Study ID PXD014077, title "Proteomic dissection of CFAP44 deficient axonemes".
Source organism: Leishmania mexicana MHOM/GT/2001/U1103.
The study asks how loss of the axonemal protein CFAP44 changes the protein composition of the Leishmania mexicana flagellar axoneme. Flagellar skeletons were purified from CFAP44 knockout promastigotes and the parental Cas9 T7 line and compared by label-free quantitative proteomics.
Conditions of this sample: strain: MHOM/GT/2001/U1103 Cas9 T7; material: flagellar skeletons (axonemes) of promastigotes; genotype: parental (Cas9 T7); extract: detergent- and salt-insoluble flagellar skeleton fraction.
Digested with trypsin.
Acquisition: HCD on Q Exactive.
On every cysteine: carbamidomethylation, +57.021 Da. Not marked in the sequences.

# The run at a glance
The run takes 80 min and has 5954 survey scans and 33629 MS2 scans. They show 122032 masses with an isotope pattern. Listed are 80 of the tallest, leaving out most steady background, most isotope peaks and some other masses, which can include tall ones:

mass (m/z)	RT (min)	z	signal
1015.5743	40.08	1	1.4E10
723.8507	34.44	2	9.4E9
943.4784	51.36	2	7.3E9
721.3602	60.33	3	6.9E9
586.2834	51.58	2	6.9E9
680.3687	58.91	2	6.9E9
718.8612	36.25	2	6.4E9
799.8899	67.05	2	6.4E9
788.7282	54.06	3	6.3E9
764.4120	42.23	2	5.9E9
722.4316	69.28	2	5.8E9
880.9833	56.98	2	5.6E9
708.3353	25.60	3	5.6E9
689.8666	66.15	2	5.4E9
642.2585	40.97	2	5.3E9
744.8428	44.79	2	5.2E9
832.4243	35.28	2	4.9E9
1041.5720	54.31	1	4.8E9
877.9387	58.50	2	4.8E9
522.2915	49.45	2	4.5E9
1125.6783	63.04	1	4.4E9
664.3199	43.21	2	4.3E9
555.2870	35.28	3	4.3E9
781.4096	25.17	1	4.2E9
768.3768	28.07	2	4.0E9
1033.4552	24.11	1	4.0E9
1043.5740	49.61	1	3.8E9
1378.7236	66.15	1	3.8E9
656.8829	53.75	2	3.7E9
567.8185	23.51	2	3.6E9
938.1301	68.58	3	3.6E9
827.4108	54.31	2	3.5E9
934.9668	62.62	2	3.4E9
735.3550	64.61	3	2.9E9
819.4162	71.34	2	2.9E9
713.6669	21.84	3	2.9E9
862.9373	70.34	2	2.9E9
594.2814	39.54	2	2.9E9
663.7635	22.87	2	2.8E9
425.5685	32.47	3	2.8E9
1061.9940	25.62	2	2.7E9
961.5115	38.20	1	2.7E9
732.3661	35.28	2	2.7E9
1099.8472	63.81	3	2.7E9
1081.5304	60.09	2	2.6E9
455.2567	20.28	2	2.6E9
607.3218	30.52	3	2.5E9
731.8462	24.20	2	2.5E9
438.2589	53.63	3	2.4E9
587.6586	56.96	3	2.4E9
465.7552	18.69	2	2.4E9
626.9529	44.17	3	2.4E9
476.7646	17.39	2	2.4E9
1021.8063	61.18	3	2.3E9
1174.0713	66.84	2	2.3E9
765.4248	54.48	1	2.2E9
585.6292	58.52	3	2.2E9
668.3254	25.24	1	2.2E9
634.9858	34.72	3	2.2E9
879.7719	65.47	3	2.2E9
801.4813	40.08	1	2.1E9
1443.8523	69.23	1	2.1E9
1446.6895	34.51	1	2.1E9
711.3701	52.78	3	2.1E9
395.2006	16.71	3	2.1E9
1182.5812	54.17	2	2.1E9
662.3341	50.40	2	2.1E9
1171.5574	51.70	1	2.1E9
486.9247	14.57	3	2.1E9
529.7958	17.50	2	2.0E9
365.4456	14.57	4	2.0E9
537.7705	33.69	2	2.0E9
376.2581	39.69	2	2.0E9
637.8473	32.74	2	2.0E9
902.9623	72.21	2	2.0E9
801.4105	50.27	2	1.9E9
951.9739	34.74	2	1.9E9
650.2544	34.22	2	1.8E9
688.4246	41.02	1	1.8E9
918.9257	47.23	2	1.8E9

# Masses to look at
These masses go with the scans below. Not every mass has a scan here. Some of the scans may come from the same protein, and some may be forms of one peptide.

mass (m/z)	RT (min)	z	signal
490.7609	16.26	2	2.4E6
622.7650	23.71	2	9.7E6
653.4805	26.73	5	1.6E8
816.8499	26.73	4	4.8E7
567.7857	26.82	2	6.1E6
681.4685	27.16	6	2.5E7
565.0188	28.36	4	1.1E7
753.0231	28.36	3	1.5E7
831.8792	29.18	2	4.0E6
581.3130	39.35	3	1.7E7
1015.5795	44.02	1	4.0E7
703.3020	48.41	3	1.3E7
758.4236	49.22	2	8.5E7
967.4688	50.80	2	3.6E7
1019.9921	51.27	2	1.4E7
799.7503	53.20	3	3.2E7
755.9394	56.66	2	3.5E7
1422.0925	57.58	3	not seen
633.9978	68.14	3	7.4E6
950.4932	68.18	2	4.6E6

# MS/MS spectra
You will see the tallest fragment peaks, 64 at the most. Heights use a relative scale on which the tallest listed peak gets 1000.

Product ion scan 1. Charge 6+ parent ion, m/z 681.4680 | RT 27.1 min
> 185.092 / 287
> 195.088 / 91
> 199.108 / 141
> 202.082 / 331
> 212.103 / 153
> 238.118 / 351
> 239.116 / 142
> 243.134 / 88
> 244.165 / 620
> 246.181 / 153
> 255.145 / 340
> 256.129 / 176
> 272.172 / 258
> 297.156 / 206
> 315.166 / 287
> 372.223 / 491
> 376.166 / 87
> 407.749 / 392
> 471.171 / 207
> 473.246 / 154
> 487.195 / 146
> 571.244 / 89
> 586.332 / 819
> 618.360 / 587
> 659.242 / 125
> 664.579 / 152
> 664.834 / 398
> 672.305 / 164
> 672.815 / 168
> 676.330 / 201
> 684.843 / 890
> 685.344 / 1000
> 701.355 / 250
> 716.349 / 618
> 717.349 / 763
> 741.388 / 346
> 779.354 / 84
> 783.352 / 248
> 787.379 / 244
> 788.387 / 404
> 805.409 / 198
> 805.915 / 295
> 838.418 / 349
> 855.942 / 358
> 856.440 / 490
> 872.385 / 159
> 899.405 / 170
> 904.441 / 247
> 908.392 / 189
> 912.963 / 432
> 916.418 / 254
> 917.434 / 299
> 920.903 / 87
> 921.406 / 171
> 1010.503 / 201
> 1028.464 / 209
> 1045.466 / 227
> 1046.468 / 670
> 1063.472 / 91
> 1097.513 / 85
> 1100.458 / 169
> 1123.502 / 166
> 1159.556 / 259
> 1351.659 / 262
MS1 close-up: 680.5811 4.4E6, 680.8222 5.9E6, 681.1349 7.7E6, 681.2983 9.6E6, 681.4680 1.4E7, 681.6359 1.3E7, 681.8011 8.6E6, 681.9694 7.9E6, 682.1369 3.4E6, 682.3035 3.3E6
Call: PSAPTCQHGSYHQCECYGHNTQLPNYRHDISNPR with an M+2 precursor
Confidence: 85%
Protein: Uncharacterized protein (LMXM_30_1680, E9B1W8)
Peak labels:
| m/z | ion |
|---|---|
| 272.17 | y2 |
| 473.25 | y4 |
| 586.33 | y5 |
| 701.36 | y6 |
| 838.42 | y7 |
| 684.84 | y11++ |
| 741.39 | y12++ |
| 805.41 | y13++ |
| 855.94 | y14++ |
| 912.96 | y15++ |
| 185.09 | b2 |
| 256.13 | b3 |
| 255.15 | y2-NH3 |
| 1351.66 | y11-NH3 |
| 676.33 | y11-NH3++ |
| 904.44 | y15-NH3++ |
| 238.12 | b3-H2O |
| 297.16 | internal ISN-H2O |
| 315.17 | internal ISN |
| 487.20 | internal PTCQ |
| 783.35 | internal PNYRHD |
| 685.34 | y11++ isotope |
| 805.92 | y13++ isotope |
| 856.44 | y14++ isotope |

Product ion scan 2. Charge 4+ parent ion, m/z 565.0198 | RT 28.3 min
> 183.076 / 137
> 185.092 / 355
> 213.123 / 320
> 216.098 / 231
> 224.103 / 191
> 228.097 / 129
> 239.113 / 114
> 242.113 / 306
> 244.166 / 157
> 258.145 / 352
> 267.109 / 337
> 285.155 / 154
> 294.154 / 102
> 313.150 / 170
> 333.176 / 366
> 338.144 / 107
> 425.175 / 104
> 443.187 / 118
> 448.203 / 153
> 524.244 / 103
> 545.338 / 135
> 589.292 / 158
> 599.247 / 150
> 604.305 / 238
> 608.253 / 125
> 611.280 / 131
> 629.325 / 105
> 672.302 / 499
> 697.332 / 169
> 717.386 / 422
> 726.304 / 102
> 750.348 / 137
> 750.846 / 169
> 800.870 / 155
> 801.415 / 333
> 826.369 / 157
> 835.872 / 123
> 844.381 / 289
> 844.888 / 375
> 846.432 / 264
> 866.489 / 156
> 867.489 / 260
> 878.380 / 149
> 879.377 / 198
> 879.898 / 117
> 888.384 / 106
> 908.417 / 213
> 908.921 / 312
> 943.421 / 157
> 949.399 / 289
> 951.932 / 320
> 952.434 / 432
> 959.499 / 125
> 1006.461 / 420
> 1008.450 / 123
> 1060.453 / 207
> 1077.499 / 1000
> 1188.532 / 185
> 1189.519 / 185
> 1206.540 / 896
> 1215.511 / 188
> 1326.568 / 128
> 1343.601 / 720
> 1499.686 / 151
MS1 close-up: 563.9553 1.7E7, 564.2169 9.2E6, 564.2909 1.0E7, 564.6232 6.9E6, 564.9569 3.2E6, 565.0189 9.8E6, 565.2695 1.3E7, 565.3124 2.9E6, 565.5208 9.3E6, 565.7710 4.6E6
Call: SAVPSGASTGVHEACELRDGEK
Confidence: 99%
Protein: phosphopyruvate hydratase (LMXM_14_1160, E9APW3)
Peak labels:
| m/z | ion |
|---|---|
| 333.18 | y3 |
| 448.20 | y4 |
| 604.31 | y5 |
| 717.39 | y6 |
| 846.43 | y7 |
| 1006.46 | y8 |
| 1077.50 | y9 |
| 1206.54 | y10 |
| 1343.60 | y11 |
| 672.30 | y11++ |
| 1499.69 | y13 |
| 750.35 | y13++ |
| 800.87 | y14++ |
| 844.38 | y15++ |
| 879.90 | y16++ |
| 908.42 | y17++ |
| 951.93 | y18++ |
| 258.15 | b3 |
| 1188.53 | y10-H2O |
| 1189.52 | y10-NH3 |
| 1326.57 | y11-NH3 |
| 835.87 | y15-NH3++ |
| 943.42 | y18-NH3++ |
| 185.09 | internal PS |
| 216.10 | internal SGA |
| 224.10 | internal PSG-H2O |
| 239.11 | internal HE-CO |
| 242.11 | internal PSG |
| 267.11 | internal HE |
| 294.15 | internal GVH |
| 313.15 | internal PSGA |
| 338.14 | internal HEA |
| 750.85 | y13++ isotope |
| 844.89 | y15++ isotope |
| 908.92 | y17++ isotope |
| 952.43 | y18++ isotope |

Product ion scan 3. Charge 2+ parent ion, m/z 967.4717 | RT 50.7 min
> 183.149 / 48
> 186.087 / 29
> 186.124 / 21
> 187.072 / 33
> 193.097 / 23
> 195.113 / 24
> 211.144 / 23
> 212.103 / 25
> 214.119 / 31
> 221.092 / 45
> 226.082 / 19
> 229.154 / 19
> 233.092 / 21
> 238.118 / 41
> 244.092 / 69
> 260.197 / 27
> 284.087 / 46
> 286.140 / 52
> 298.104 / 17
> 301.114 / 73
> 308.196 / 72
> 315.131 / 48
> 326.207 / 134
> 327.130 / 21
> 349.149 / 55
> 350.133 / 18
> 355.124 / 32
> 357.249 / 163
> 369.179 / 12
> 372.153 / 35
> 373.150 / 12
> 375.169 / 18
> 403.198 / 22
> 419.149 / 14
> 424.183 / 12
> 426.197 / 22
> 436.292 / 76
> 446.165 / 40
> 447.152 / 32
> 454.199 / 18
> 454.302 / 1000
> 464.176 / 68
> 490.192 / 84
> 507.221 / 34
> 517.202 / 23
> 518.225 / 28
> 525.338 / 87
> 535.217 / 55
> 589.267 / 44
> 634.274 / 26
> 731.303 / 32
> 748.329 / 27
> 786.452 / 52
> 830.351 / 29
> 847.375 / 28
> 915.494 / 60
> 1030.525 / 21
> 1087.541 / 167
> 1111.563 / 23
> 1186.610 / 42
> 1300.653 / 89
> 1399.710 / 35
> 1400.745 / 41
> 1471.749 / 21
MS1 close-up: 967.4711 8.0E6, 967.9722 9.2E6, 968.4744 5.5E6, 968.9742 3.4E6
Call: YGQDAVNVGDEGGFAPPIK
Confidence: 99%
Protein: phosphopyruvate hydratase (LMXM_14_1160, E9APW3)
Peak labels:
| m/z | ion |
|---|---|
| 260.20 | y2 |
| 357.25 | y3 |
| 454.30 | y4 |
| 525.34 | y5 |
| 786.45 | y8 |
| 915.49 | y9 |
| 1030.53 | y10 |
| 1087.54 | y11 |
| 1186.61 | y12 |
| 1300.65 | y13 |
| 1399.71 | y14 |
| 221.09 | b2 |
| 349.15 | b3 |
| 464.18 | b4 |
| 535.22 | b5 |
| 748.33 | b7 |
| 436.29 | y4-H2O |
| 446.17 | b4-H2O |
| 447.15 | b4-NH3 |
| 517.20 | b5-H2O |
| 731.30 | b7-NH3 |
| 193.10 | a2 |
| 507.22 | a5 |
| 183.15 | internal PI-CO |
| 186.09 | internal GQ |
| 186.12 | internal VN-CO |
| 187.07 | internal DA |
| 195.11 | internal PP |
| 211.14 | internal PI |
| 214.12 | internal VN |
| 244.09 | internal QD |
| 286.14 | internal DAV |
| 301.11 | internal GQD |
| 308.20 | internal PPI |
| 315.13 | internal QDA |
| 372.15 | internal GQDA |

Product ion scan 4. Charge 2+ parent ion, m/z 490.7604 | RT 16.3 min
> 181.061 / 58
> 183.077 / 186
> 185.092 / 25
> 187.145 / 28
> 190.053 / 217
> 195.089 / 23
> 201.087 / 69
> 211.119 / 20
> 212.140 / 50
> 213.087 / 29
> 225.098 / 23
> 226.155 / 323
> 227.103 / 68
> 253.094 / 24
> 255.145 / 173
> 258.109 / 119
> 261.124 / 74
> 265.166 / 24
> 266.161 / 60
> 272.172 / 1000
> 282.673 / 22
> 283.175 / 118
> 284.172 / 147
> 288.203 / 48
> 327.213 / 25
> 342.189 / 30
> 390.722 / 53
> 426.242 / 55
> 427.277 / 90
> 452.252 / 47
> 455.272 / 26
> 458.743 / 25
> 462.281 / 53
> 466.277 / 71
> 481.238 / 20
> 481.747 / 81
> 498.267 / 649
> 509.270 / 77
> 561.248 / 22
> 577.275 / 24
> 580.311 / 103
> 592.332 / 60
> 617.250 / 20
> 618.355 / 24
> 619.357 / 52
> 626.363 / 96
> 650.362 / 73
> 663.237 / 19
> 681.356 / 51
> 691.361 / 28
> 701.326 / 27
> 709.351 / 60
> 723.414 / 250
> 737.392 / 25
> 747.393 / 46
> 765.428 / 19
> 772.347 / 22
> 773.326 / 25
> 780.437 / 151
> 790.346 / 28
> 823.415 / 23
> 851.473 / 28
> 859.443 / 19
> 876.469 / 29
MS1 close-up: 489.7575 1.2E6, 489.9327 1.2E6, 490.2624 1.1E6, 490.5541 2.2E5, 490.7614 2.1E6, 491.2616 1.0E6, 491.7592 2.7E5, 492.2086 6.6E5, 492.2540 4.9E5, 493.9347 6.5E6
Call: (+42.01)-SAGPKPEPR
Confidence: 99%
Protein: Uncharacterized protein (LMXM_19_0020, E9ARV4)
Peak labels:
| m/z | ion |
|---|---|
| 272.17 | y2 |
| 498.27 | y4 |
| 626.36 | y5 |
| 723.41 | y6 |
| 780.44 | y7 |
| 390.72 | y7++ |
| 851.47 | y8 |
| 426.24 | y8++ |
| 201.09 | b2 |
| 258.11 | b3 |
| 580.31 | b6 |
| 709.35 | b7 |
| 255.15 | y2-NH3 |
| 481.24 | y4-NH3 |
| 183.08 | b2-H2O |
| 681.36 | a7 |
| 226.16 | internal PK |
| 227.10 | internal PE |
| 283.18 | internal GPK |
| 452.25 | internal PKPE |

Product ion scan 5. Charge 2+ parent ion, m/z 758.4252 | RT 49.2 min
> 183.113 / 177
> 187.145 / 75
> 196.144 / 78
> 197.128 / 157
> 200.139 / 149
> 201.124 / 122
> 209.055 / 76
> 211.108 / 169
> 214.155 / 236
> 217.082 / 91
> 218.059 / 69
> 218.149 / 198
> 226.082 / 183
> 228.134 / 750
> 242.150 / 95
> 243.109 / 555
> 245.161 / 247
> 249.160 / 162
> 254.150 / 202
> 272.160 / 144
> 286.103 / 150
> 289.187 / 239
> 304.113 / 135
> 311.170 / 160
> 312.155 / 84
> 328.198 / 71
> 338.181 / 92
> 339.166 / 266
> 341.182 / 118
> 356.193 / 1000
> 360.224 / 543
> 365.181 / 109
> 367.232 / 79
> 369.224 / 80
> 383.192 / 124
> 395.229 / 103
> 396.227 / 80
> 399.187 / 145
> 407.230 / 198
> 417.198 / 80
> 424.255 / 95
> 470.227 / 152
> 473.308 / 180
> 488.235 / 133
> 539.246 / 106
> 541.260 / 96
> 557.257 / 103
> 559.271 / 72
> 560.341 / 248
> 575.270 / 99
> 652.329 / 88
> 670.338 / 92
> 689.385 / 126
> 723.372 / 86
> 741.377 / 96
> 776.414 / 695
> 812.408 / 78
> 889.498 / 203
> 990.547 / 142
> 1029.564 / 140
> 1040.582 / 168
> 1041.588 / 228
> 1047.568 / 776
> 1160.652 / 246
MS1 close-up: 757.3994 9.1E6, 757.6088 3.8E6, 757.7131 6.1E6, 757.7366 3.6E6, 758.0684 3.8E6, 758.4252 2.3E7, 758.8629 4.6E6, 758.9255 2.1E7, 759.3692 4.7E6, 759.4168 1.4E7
Call: INQIGTISESIAAAK
Confidence: 99%
Protein: phosphopyruvate hydratase (LMXM_14_1160, E9APW3)
Peak labels:
| m/z | ion |
|---|---|
| 218.15 | y2 |
| 289.19 | y3 |
| 360.22 | y4 |
| 473.31 | y5 |
| 560.34 | y6 |
| 689.39 | y7 |
| 776.41 | y8 |
| 889.50 | y9 |
| 990.55 | y10 |
| 1047.57 | y11 |
| 1160.65 | y12 |
| 228.13 | b2 |
| 356.19 | b3 |
| 201.12 | y2-NH3 |
| 272.16 | y3-NH3 |
| 1029.56 | y11-H2O |
| 211.11 | b2-NH3 |
| 338.18 | b3-H2O |
| 339.17 | b3-NH3 |
| 200.14 | a2 |
| 328.20 | a3 |
| 214.16 | internal QI-CO |
| 217.08 | internal SE |
| 242.15 | internal QI |
| 243.11 | internal NQ |
| 286.10 | internal SES-H2O |
| 304.11 | internal SES |
| 417.20 | internal ISES |

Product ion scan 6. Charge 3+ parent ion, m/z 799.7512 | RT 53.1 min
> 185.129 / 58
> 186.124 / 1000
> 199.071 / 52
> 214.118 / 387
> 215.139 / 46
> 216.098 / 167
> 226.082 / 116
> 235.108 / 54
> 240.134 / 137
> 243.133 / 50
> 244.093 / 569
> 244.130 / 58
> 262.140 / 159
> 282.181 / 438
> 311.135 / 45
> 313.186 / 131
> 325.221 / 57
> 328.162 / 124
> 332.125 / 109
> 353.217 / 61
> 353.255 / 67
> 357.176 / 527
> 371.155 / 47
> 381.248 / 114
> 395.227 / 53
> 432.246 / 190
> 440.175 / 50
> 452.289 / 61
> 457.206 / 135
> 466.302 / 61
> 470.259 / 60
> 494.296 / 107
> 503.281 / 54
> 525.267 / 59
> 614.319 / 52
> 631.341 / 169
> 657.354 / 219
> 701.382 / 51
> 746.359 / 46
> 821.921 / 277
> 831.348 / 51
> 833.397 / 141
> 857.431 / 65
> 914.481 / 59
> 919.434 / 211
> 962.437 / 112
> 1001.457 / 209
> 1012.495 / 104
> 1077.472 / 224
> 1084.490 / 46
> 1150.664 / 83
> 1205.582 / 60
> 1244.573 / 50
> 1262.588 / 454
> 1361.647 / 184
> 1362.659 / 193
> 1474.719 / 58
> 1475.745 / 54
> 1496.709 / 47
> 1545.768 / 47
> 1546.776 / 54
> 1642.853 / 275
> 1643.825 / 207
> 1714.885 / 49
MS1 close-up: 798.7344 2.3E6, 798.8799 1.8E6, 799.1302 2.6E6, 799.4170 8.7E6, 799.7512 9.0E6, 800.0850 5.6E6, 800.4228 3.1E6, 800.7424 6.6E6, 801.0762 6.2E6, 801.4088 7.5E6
Call: NVNEILAPALVGKDESDQAGLDK with an M+1 precursor
Confidence: 99%
Protein: phosphopyruvate hydratase (LMXM_14_1160, E9APW3)
Peak labels:
| m/z | ion |
|---|---|
| 262.14 | y2 |
| 432.25 | y4 |
| 503.28 | y5 |
| 631.34 | y6 |
| 746.36 | y7 |
| 833.40 | y8 |
| 962.44 | y9 |
| 1077.47 | y10 |
| 1205.58 | y11 |
| 1262.59 | y12 |
| 1361.65 | y13 |
| 1474.72 | y14 |
| 1545.77 | y15 |
| 1642.85 | y16 |
| 821.92 | y16++ |
| 857.43 | y17++ |
| 214.12 | b2 |
| 328.16 | b3 |
| 457.21 | b4 |
| 244.13 | y2-H2O |
| 614.32 | y6-NH3 |
| 1244.57 | y12-H2O |
| 311.14 | b3-NH3 |
| 440.18 | b4-NH3 |
| 186.12 | a2 |
| 185.13 | internal LA |
| 215.14 | internal EI-CO |
| 216.10 | internal NE-CO |
| 226.08 | internal NE-H2O |
| 240.13 | internal APA |
| 243.13 | internal EI |
| 244.09 | internal NE |
| 282.18 | internal LAP |
| 353.22 | internal LAPA |
| 357.18 | internal NEI |
| 381.25 | internal PALV |
| 470.26 | internal NEIL |
| 1362.66 | y13 isotope |
| 1546.78 | y15 isotope |

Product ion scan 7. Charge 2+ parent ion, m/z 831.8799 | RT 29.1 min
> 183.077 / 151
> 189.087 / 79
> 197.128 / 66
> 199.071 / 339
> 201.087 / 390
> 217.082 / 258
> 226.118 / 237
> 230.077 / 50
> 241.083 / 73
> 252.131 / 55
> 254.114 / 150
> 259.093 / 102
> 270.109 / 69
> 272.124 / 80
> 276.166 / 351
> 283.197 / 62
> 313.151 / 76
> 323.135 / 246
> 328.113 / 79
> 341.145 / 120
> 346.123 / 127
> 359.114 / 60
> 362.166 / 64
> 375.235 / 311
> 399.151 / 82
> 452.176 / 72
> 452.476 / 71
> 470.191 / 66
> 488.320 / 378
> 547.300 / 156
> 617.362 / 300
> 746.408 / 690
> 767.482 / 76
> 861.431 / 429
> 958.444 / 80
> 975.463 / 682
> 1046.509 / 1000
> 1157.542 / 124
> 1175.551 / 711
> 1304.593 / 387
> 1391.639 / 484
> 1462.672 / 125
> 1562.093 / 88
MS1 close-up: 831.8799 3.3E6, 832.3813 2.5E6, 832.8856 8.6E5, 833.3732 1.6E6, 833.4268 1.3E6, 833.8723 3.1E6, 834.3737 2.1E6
Call: EAASEEANDEELVTR
Confidence: 99%
Protein: Transporter (LMXM_19_0760, E9AS28)
Peak labels:
| m/z | ion |
|---|---|
| 276.17 | y2 |
| 375.24 | y3 |
| 488.32 | y4 |
| 617.36 | y5 |
| 746.41 | y6 |
| 861.43 | y7 |
| 975.46 | y8 |
| 1046.51 | y9 |
| 1175.55 | y10 |
| 1304.59 | y11 |
| 1391.64 | y12 |
| 1462.67 | y13 |
| 201.09 | b2 |
| 272.12 | b3 |
| 958.44 | y8-NH3 |
| 1157.54 | y10-H2O |
| 183.08 | b2-H2O |
| 254.11 | b3-H2O |
| 341.15 | b4-H2O |
| 470.19 | b5-H2O |
| 189.09 | internal SE-CO |
| 199.07 | internal SE-H2O |
| 217.08 | internal SE |
| 230.08 | internal ND |
| 241.08 | internal EE-H2O |
| 259.09 | internal EE |
| 328.11 | internal SEE-H2O |
| 346.12 | internal SEE |

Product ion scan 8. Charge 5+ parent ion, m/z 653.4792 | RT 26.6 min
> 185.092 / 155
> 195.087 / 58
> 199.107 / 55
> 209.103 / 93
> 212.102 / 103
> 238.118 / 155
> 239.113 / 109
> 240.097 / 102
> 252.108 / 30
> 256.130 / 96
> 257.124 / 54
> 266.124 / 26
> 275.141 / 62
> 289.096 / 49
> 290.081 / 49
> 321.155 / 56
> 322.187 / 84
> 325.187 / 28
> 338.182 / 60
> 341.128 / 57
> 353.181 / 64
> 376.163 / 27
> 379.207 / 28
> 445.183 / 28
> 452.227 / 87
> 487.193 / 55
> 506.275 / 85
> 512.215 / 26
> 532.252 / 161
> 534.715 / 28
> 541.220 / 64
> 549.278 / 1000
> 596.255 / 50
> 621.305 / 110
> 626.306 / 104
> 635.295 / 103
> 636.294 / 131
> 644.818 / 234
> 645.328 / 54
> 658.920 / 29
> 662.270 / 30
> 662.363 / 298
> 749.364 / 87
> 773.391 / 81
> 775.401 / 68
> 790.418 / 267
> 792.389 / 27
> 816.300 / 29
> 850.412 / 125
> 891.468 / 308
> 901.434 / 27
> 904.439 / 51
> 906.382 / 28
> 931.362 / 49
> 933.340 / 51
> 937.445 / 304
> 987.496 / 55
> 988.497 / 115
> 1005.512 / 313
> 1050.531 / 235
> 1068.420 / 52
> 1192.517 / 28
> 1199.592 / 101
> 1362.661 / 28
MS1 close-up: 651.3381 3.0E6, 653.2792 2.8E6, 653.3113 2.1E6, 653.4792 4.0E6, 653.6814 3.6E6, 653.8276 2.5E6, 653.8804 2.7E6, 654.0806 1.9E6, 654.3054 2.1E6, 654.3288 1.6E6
Call: PSAPTCQHGSYHQCECYGHNTQLPNYR with an M+1 precursor
Confidence: 98%
Protein: Uncharacterized protein (LMXM_30_1680, E9B1W8)
Peak labels:
| m/z | ion |
|---|---|
| 338.18 | y2 |
| 452.23 | y3 |
| 549.28 | y4 |
| 275.14 | y4++ |
| 662.36 | y5 |
| 790.42 | y6 |
| 891.47 | y7 |
| 1005.51 | y8 |
| 1199.59 | y10 |
| 1362.66 | y11 |
| 906.38 | y14++ |
| 1192.52 | y19++ |
| 185.09 | b2 |
| 256.13 | b3 |
| 353.18 | b4 |
| 512.22 | b10++ |
| 662.27 | b12++ |
| 321.16 | y2-NH3 |
| 532.25 | y4-NH3 |
| 645.33 | y5-NH3 |
| 773.39 | y6-NH3 |
| 987.50 | y8-H2O |
| 988.50 | y8-NH3 |
| 238.12 | b3-H2O |
| 596.26 | b6-H2O |
| 325.19 | a4 |
| 195.09 | internal HG |
| 199.11 | internal PT |
| 212.10 | internal PN |
| 252.11 | internal HN |
| 266.12 | internal QH |
| 289.10 | internal CQ |
| 290.08 | internal CE |
| 445.18 | internal HGSY |
| 487.19 | internal PTCQ |

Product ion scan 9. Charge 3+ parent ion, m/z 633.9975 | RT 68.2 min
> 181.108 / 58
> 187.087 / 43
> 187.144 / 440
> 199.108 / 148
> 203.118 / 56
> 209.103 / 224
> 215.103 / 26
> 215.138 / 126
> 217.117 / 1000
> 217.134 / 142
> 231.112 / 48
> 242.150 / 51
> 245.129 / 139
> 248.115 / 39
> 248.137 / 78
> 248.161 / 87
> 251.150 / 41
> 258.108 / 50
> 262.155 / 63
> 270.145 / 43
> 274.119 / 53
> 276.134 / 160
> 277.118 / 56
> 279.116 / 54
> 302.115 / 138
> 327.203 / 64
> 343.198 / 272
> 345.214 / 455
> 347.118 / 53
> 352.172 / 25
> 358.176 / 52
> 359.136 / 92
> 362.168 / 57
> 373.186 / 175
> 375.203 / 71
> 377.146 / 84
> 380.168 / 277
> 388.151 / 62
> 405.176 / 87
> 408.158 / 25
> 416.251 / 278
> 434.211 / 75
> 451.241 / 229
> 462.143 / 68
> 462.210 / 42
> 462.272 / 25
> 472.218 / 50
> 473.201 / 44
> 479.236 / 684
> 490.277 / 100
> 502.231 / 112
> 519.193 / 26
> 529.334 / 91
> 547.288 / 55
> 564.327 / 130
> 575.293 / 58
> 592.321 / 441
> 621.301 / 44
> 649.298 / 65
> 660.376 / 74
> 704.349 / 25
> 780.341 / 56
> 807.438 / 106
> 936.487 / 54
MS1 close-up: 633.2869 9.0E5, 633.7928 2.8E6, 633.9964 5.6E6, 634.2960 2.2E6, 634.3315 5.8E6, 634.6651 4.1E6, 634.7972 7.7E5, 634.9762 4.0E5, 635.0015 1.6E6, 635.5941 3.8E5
Call: HAGNVLPFQEFMIAPTK
Confidence: 99%
Protein: phosphopyruvate hydratase (LMXM_14_1160, E9APW3)
Peak labels:
| m/z | ion |
|---|---|
| 248.16 | y2 |
| 345.21 | y3 |
| 416.25 | y4 |
| 529.33 | y5 |
| 660.38 | y6 |
| 807.44 | y7 |
| 936.49 | y8 |
| 209.10 | b2 |
| 380.17 | b4 |
| 479.24 | b5 |
| 592.32 | b6 |
| 327.20 | y3-H2O |
| 248.12 | b3-H2O |
| 462.21 | b5-NH3 |
| 575.29 | b6-NH3 |
| 181.11 | a2 |
| 352.17 | a4 |
| 451.24 | a5 |
| 564.33 | a6 |
| 270.15 | internal APT |
| 373.19 | internal PFQ |
| 405.18 | internal FQE |
| 408.16 | internal EFM |
| 502.23 | internal PFQE |
| 649.30 | internal PFQEF |
| 780.34 | internal PFQEFM |

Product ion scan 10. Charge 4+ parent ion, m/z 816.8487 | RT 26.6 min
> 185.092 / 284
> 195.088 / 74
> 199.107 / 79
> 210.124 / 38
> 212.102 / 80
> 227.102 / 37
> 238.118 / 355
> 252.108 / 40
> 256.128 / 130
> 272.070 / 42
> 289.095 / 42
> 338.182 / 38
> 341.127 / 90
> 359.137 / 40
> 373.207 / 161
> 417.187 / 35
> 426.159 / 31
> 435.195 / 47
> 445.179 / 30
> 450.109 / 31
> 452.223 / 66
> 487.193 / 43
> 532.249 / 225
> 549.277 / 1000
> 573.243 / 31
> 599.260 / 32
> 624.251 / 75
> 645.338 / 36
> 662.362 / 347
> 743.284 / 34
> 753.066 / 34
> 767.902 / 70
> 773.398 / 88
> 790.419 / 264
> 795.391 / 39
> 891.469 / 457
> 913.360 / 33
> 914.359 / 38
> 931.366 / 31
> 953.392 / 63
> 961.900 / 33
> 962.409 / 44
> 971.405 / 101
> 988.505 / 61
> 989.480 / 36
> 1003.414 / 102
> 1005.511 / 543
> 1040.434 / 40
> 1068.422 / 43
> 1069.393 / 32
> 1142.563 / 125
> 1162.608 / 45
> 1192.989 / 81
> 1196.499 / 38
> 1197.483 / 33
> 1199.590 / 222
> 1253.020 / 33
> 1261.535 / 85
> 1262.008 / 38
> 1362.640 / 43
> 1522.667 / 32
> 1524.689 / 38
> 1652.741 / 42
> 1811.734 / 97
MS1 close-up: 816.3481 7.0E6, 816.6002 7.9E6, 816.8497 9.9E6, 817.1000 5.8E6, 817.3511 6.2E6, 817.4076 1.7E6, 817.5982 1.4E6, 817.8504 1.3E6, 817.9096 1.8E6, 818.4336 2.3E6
Call: PSAPTCQHGSYHQCECYGHNTQLPNYR with an M+2 precursor
Confidence: 70%
Other possibilities: PSAPTCQHGSYHQ(+0.98)CECYGHNTQLPNYR with an M+1 precursor (prob. 25%)
The extra dalton could be deamidation or an isotope peak.
Protein: Uncharacterized protein (LMXM_30_1680, E9B1W8)
Peak labels for the leading candidate:
| m/z | ion |
|---|---|
| 338.18 | y2 |
| 452.22 | y3 |
| 549.28 | y4 |
| 662.36 | y5 |
| 790.42 | y6 |
| 891.47 | y7 |
| 1005.51 | y8 |
| 1142.56 | y9 |
| 1199.59 | y10 |
| 1362.64 | y11 |
| 1522.67 | y12 |
| 1811.73 | y14 |
| 185.09 | b2 |
| 256.13 | b3 |
| 435.20 | y3-NH3 |
| 532.25 | y4-NH3 |
| 645.34 | y5-NH3 |
| 773.40 | y6-NH3 |
| 961.90 | y15-NH3++ |
| 238.12 | b3-H2O |
| 195.09 | internal HG |
| 199.11 | internal PT |
| 212.10 | internal PN |
| 252.11 | internal HN |
| 289.10 | internal CQ |
| 341.13 | internal PTC-H2O |
| 359.14 | internal PTC |
| 445.18 | internal HGSY |
| 450.11 | internal CEC |
| 487.19 | internal PTCQ |
| 624.25 | internal PTCQH |
| 962.41 | y15-NH3++ isotope |

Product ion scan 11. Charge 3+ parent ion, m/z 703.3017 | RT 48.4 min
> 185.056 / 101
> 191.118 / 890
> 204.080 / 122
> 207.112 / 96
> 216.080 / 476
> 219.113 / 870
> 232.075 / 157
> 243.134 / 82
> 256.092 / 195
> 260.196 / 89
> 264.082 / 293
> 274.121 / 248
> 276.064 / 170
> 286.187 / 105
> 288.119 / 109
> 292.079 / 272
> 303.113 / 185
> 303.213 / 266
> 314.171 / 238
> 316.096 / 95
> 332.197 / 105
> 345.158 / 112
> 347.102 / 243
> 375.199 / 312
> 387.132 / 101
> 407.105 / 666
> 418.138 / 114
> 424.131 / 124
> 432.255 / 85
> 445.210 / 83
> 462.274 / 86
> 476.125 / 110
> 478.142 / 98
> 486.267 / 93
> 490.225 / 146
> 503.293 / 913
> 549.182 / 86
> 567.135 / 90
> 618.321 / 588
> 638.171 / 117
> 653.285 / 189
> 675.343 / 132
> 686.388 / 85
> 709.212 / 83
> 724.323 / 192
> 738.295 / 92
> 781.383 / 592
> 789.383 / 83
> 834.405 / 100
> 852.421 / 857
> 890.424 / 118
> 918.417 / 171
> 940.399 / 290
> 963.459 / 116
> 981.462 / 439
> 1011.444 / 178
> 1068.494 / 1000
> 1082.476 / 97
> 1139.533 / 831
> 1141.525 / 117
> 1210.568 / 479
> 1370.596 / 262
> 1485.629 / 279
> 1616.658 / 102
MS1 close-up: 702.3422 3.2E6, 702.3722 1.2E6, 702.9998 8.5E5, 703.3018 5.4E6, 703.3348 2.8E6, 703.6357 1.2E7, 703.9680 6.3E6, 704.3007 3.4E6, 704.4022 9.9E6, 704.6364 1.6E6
Call: FAICMDCAASEAYDAERK
Confidence: 99%
Protein: phosphopyruvate hydratase (LMXM_14_1160, E9APW3)
Peak labels:
| m/z | ion |
|---|---|
| 303.21 | y2 |
| 432.26 | y3 |
| 503.29 | y4 |
| 618.32 | y5 |
| 781.38 | y6 |
| 852.42 | y7 |
| 981.46 | y8 |
| 1068.49 | y9 |
| 1139.53 | y10 |
| 1210.57 | y11 |
| 1370.60 | y12 |
| 1485.63 | y13 |
| 1616.66 | y14 |
| 219.11 | b2 |
| 332.20 | b3 |
| 738.30 | b6 |
| 286.19 | y2-NH3 |
| 486.27 | y4-NH3 |
| 834.41 | y7-H2O |
| 963.46 | y8-H2O |
| 191.12 | a2 |
| 204.08 | internal CA-CO |
| 232.08 | internal CA |
| 264.08 | internal CM-CO |
| 274.12 | internal IC |
| 276.06 | internal DC |
| 288.12 | internal ASE |
| 292.08 | internal CM |
| 303.11 | internal CAA |
| 345.16 | internal AIC |
| 347.10 | internal DCA |
| 407.11 | internal CMD |
| 418.14 | internal DCAA |
| 478.14 | internal MDCA |
| 567.14 | internal CMDC |

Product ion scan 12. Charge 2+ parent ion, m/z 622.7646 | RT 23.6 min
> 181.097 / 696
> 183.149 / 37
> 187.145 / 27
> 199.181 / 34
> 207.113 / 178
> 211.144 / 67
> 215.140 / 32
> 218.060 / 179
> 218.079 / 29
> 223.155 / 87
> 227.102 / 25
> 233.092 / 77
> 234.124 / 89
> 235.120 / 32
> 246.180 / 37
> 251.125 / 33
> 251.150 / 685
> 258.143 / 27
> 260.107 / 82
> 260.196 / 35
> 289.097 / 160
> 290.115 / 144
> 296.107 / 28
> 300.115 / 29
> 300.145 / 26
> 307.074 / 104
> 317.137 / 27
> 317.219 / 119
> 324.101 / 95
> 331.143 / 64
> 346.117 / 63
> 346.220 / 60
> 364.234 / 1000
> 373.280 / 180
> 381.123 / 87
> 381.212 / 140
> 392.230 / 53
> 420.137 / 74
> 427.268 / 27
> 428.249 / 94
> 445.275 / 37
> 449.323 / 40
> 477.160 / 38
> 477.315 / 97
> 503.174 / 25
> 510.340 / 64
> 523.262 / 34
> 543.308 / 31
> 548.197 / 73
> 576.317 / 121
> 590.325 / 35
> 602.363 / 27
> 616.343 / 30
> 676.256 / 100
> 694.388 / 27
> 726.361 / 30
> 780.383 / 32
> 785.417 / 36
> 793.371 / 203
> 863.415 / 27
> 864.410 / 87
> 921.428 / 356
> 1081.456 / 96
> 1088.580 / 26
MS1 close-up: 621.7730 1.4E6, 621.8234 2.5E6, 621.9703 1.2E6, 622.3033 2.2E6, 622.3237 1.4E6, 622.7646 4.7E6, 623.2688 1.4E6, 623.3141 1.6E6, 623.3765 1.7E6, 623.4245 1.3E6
Call: YCGAGCMQAVK
Confidence: 99%
Protein: phosphopyruvate hydratase (LMXM_14_1160, E9APW3)
Peak labels:
| m/z | ion |
|---|---|
| 246.18 | y2 |
| 317.22 | y3 |
| 445.28 | y4 |
| 576.32 | y5 |
| 793.37 | y7 |
| 864.41 | y8 |
| 921.43 | y9 |
| 1081.46 | y10 |
| 324.10 | b2 |
| 381.12 | b3 |
| 427.27 | y4-H2O |
| 428.25 | y4-NH3 |
| 296.11 | a2 |
| 289.10 | internal CGA |
| 331.14 | internal MQA |
| 346.12 | internal CGAG |
| 420.14 | internal CMQ |
| 477.16 | internal GCMQ |

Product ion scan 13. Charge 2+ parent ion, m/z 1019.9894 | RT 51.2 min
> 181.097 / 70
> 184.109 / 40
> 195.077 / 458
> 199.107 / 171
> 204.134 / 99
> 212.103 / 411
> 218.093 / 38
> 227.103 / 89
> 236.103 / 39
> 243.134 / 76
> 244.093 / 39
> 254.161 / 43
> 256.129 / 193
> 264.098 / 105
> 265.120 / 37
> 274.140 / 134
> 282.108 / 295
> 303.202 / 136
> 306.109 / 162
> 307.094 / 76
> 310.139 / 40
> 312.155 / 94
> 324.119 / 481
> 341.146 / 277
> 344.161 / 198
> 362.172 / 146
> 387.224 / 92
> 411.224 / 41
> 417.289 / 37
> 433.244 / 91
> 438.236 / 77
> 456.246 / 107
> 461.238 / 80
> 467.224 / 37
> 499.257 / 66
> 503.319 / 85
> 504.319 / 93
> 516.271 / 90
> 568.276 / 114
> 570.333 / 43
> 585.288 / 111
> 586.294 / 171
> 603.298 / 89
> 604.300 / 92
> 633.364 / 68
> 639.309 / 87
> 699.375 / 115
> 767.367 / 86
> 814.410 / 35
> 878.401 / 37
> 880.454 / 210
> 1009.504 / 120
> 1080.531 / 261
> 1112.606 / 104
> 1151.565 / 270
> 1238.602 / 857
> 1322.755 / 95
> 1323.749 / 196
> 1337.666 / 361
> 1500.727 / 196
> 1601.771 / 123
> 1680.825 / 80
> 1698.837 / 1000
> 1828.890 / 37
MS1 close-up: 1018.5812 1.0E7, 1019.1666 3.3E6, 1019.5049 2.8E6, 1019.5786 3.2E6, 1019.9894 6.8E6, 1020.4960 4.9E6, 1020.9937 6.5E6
Call: NPEPTYVSAAELQATYER
Confidence: 99%
Protein: phosphopyruvate hydratase (LMXM_14_1160, E9APW3)
Peak labels:
| m/z | ion |
|---|---|
| 467.22 | y3 |
| 568.28 | y4 |
| 639.31 | y5 |
| 767.37 | y6 |
| 880.45 | y7 |
| 1009.50 | y8 |
| 1080.53 | y9 |
| 1151.57 | y10 |
| 1238.60 | y11 |
| 1337.67 | y12 |
| 1500.73 | y13 |
| 1601.77 | y14 |
| 1698.84 | y15 |
| 212.10 | b2 |
| 341.15 | b3 |
| 1680.83 | y15-H2O |
| 195.08 | b2-NH3 |
| 324.12 | b3-NH3 |
| 184.11 | a2 |
| 181.10 | internal PT-H2O |
| 199.11 | internal PT |
| 227.10 | internal PE |
| 243.13 | internal EL |
| 265.12 | internal TY |
| 344.16 | internal PTY-H2O |
| 362.17 | internal PTY |
| 461.24 | internal PTYV |

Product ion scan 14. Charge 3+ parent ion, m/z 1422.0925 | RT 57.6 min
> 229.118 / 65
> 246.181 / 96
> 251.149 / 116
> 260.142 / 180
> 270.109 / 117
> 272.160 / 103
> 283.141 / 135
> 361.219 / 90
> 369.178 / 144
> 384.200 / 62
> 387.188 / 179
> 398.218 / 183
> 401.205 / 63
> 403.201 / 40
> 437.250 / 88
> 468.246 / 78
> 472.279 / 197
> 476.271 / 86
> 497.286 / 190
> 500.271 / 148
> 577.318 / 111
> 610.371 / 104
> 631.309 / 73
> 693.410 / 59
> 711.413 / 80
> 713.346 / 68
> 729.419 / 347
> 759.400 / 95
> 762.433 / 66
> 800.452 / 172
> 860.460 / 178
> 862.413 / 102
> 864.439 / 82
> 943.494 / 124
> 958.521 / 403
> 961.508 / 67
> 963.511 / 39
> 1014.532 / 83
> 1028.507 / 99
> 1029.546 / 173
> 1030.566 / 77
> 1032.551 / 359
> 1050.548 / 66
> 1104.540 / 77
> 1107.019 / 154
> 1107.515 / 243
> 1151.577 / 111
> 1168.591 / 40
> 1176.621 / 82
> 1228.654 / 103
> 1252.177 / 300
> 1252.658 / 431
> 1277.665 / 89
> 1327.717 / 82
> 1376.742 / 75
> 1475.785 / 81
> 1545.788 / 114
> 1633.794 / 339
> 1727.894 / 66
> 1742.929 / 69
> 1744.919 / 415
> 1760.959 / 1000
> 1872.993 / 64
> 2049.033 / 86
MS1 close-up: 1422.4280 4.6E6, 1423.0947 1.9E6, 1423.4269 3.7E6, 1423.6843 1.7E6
Call: no reliable match

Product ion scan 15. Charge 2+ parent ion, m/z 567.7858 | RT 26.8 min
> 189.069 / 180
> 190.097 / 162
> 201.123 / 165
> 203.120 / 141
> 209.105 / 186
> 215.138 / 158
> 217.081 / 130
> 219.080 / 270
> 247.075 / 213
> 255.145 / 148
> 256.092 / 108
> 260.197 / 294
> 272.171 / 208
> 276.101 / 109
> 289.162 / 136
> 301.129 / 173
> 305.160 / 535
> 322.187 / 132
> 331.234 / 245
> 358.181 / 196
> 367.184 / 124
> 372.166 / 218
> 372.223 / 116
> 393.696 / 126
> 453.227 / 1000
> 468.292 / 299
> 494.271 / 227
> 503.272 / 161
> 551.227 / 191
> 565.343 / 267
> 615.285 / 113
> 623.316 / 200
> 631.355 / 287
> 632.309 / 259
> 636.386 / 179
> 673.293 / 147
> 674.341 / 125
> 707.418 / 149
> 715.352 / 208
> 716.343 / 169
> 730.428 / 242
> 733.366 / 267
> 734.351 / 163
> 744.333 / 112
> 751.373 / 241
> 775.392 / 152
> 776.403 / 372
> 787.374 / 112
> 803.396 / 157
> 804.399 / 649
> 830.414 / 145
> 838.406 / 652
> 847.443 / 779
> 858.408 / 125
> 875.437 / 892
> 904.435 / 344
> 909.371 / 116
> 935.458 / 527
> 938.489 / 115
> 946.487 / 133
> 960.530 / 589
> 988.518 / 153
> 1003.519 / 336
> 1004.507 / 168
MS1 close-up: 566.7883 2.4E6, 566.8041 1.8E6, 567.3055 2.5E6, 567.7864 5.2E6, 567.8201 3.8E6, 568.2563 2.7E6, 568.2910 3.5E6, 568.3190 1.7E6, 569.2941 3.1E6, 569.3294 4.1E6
Call: MGSEVYHALK
Confidence: 90%
Protein: phosphopyruvate hydratase (LMXM_14_1160, E9APW3)
Peak labels:
| m/z | ion |
|---|---|
| 260.20 | y2 |
| 331.23 | y3 |
| 468.29 | y4 |
| 631.36 | y5 |
| 730.43 | y6 |
| 1003.52 | y9 |
| 189.07 | b2 |
| 276.10 | b3 |
Probable co-eluting peptide: VTPSQEAFTR (2+), giving b2 201.12, y4 494.27, y5 623.32, y6 751.37, y7 838.41, y8 935.46

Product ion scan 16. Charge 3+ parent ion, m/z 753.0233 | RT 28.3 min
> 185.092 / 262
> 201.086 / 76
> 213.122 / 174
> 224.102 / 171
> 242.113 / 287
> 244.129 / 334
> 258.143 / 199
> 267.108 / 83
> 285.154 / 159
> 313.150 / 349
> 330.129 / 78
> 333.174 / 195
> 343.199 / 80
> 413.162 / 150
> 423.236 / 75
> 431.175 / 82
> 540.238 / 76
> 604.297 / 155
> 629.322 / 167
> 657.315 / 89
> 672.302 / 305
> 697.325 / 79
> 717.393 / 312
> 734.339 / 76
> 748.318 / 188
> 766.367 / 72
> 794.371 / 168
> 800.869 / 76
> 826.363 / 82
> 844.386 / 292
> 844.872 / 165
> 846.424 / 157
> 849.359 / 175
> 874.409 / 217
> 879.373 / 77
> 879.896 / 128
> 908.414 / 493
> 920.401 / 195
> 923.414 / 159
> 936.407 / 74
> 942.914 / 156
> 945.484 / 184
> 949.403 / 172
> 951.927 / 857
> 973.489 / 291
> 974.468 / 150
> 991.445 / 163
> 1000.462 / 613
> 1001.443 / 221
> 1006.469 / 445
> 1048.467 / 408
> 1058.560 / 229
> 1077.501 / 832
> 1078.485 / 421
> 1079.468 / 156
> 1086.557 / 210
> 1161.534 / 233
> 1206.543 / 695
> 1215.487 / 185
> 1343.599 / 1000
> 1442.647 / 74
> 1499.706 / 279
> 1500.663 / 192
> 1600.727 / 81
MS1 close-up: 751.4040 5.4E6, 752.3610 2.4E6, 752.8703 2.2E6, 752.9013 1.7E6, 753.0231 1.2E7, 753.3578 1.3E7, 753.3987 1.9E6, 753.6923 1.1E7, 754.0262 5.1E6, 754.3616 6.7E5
Same neutral mass as scan 2, in a different charge state and at about the same time. Recurring here: that scan's y11, y11++, y13, y14++, y15++, y16++, y17++ and y18++.
Call: SAVPSGASTGVHEACELRDGEK
Confidence: 99%
Protein: phosphopyruvate hydratase (LMXM_14_1160, E9APW3)
Peak labels:
| m/z | ion |
|---|---|
| 333.17 | y3 |
| 604.30 | y5 |
| 717.39 | y6 |
| 846.42 | y7 |
| 1006.47 | y8 |
| 1077.50 | y9 |
| 1206.54 | y10 |
| 1343.60 | y11 |
| 672.30 | y11++ |
| 1442.65 | y12 |
| 1499.71 | y13 |
| 1600.73 | y14 |
| 800.87 | y14++ |
| 844.39 | y15++ |
| 879.90 | y16++ |
| 908.41 | y17++ |
| 951.93 | y18++ |
| 1000.46 | y19++ |
| 258.14 | b3 |
| 657.32 | b8 |
| 991.45 | b20++ |
| 431.18 | y4-NH3 |
| 942.91 | y18-H2O++ |
| 697.33 | b15-H2O++ |
| 629.32 | a8 |
| 185.09 | internal PS |
| 201.09 | internal EA |
| 224.10 | internal PSG-H2O |
| 242.11 | internal PSG |
| 267.11 | internal HE |
| 313.15 | internal PSGA |

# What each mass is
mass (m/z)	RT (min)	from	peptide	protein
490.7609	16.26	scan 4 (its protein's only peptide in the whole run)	(+42.01)-SAGPKPEPR	Uncharacterized protein (E9ARV4) (rests on one peptide)
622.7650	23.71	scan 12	YCGAGCMQAVK	phosphopyruvate hydratase (E9APW3)
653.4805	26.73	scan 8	PSAPTCQHGSYHQCECYGHNTQLPNYR with an M+1 precursor	Uncharacterized protein (E9B1W8)
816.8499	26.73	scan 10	PSAPTCQHGSYHQCECYGHNTQLPNYR with an M+2 precursor (uncertain)	Uncharacterized protein (E9B1W8)
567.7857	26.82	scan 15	MGSEVYHALK	phosphopyruvate hydratase (E9APW3)
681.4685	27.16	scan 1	PSAPTCQHGSYHQCECYGHNTQLPNYRHDISNPR with an M+2 precursor	Uncharacterized protein (E9B1W8)
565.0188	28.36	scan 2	SAVPSGASTGVHEACELRDGEK	phosphopyruvate hydratase (E9APW3)
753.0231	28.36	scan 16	SAVPSGASTGVHEACELRDGEK	phosphopyruvate hydratase (E9APW3)
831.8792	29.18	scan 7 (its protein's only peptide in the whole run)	EAASEEANDEELVTR	Transporter (E9AS28) (rests on one peptide)
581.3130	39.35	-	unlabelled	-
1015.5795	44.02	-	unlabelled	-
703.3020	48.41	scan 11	FAICMDCAASEAYDAERK	phosphopyruvate hydratase (E9APW3)
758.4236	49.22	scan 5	INQIGTISESIAAAK	phosphopyruvate hydratase (E9APW3)
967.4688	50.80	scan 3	YGQDAVNVGDEGGFAPPIK	phosphopyruvate hydratase (E9APW3)
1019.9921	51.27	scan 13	NPEPTYVSAAELQATYER	phosphopyruvate hydratase (E9APW3)
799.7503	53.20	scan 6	NVNEILAPALVGKDESDQAGLDK with an M+1 precursor	phosphopyruvate hydratase (E9APW3)
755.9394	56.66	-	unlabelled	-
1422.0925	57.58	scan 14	unlabelled	-
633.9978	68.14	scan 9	HAGNVLPFQEFMIAPTK	phosphopyruvate hydratase (E9APW3)
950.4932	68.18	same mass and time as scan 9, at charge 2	HAGNVLPFQEFMIAPTK	phosphopyruvate hydratase (E9APW3)

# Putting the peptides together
- Scans 1, 8 and 10: 2 peptides of Uncharacterized protein (LMXM_30_1680, E9B1W8). These scans cover residues 2-35 of its 275 residues.
- Scans 2, 3, 5, 6, 9, 11, 12, 13, 15 and 16: 9 peptides of phosphopyruvate hydratase (LMXM_14_1160, E9APW3). These scans cover residues 33-54, 57-90, 156-172, 182-191, 198-216, 238-255, 263-280 and 344-358 of its 429 residues.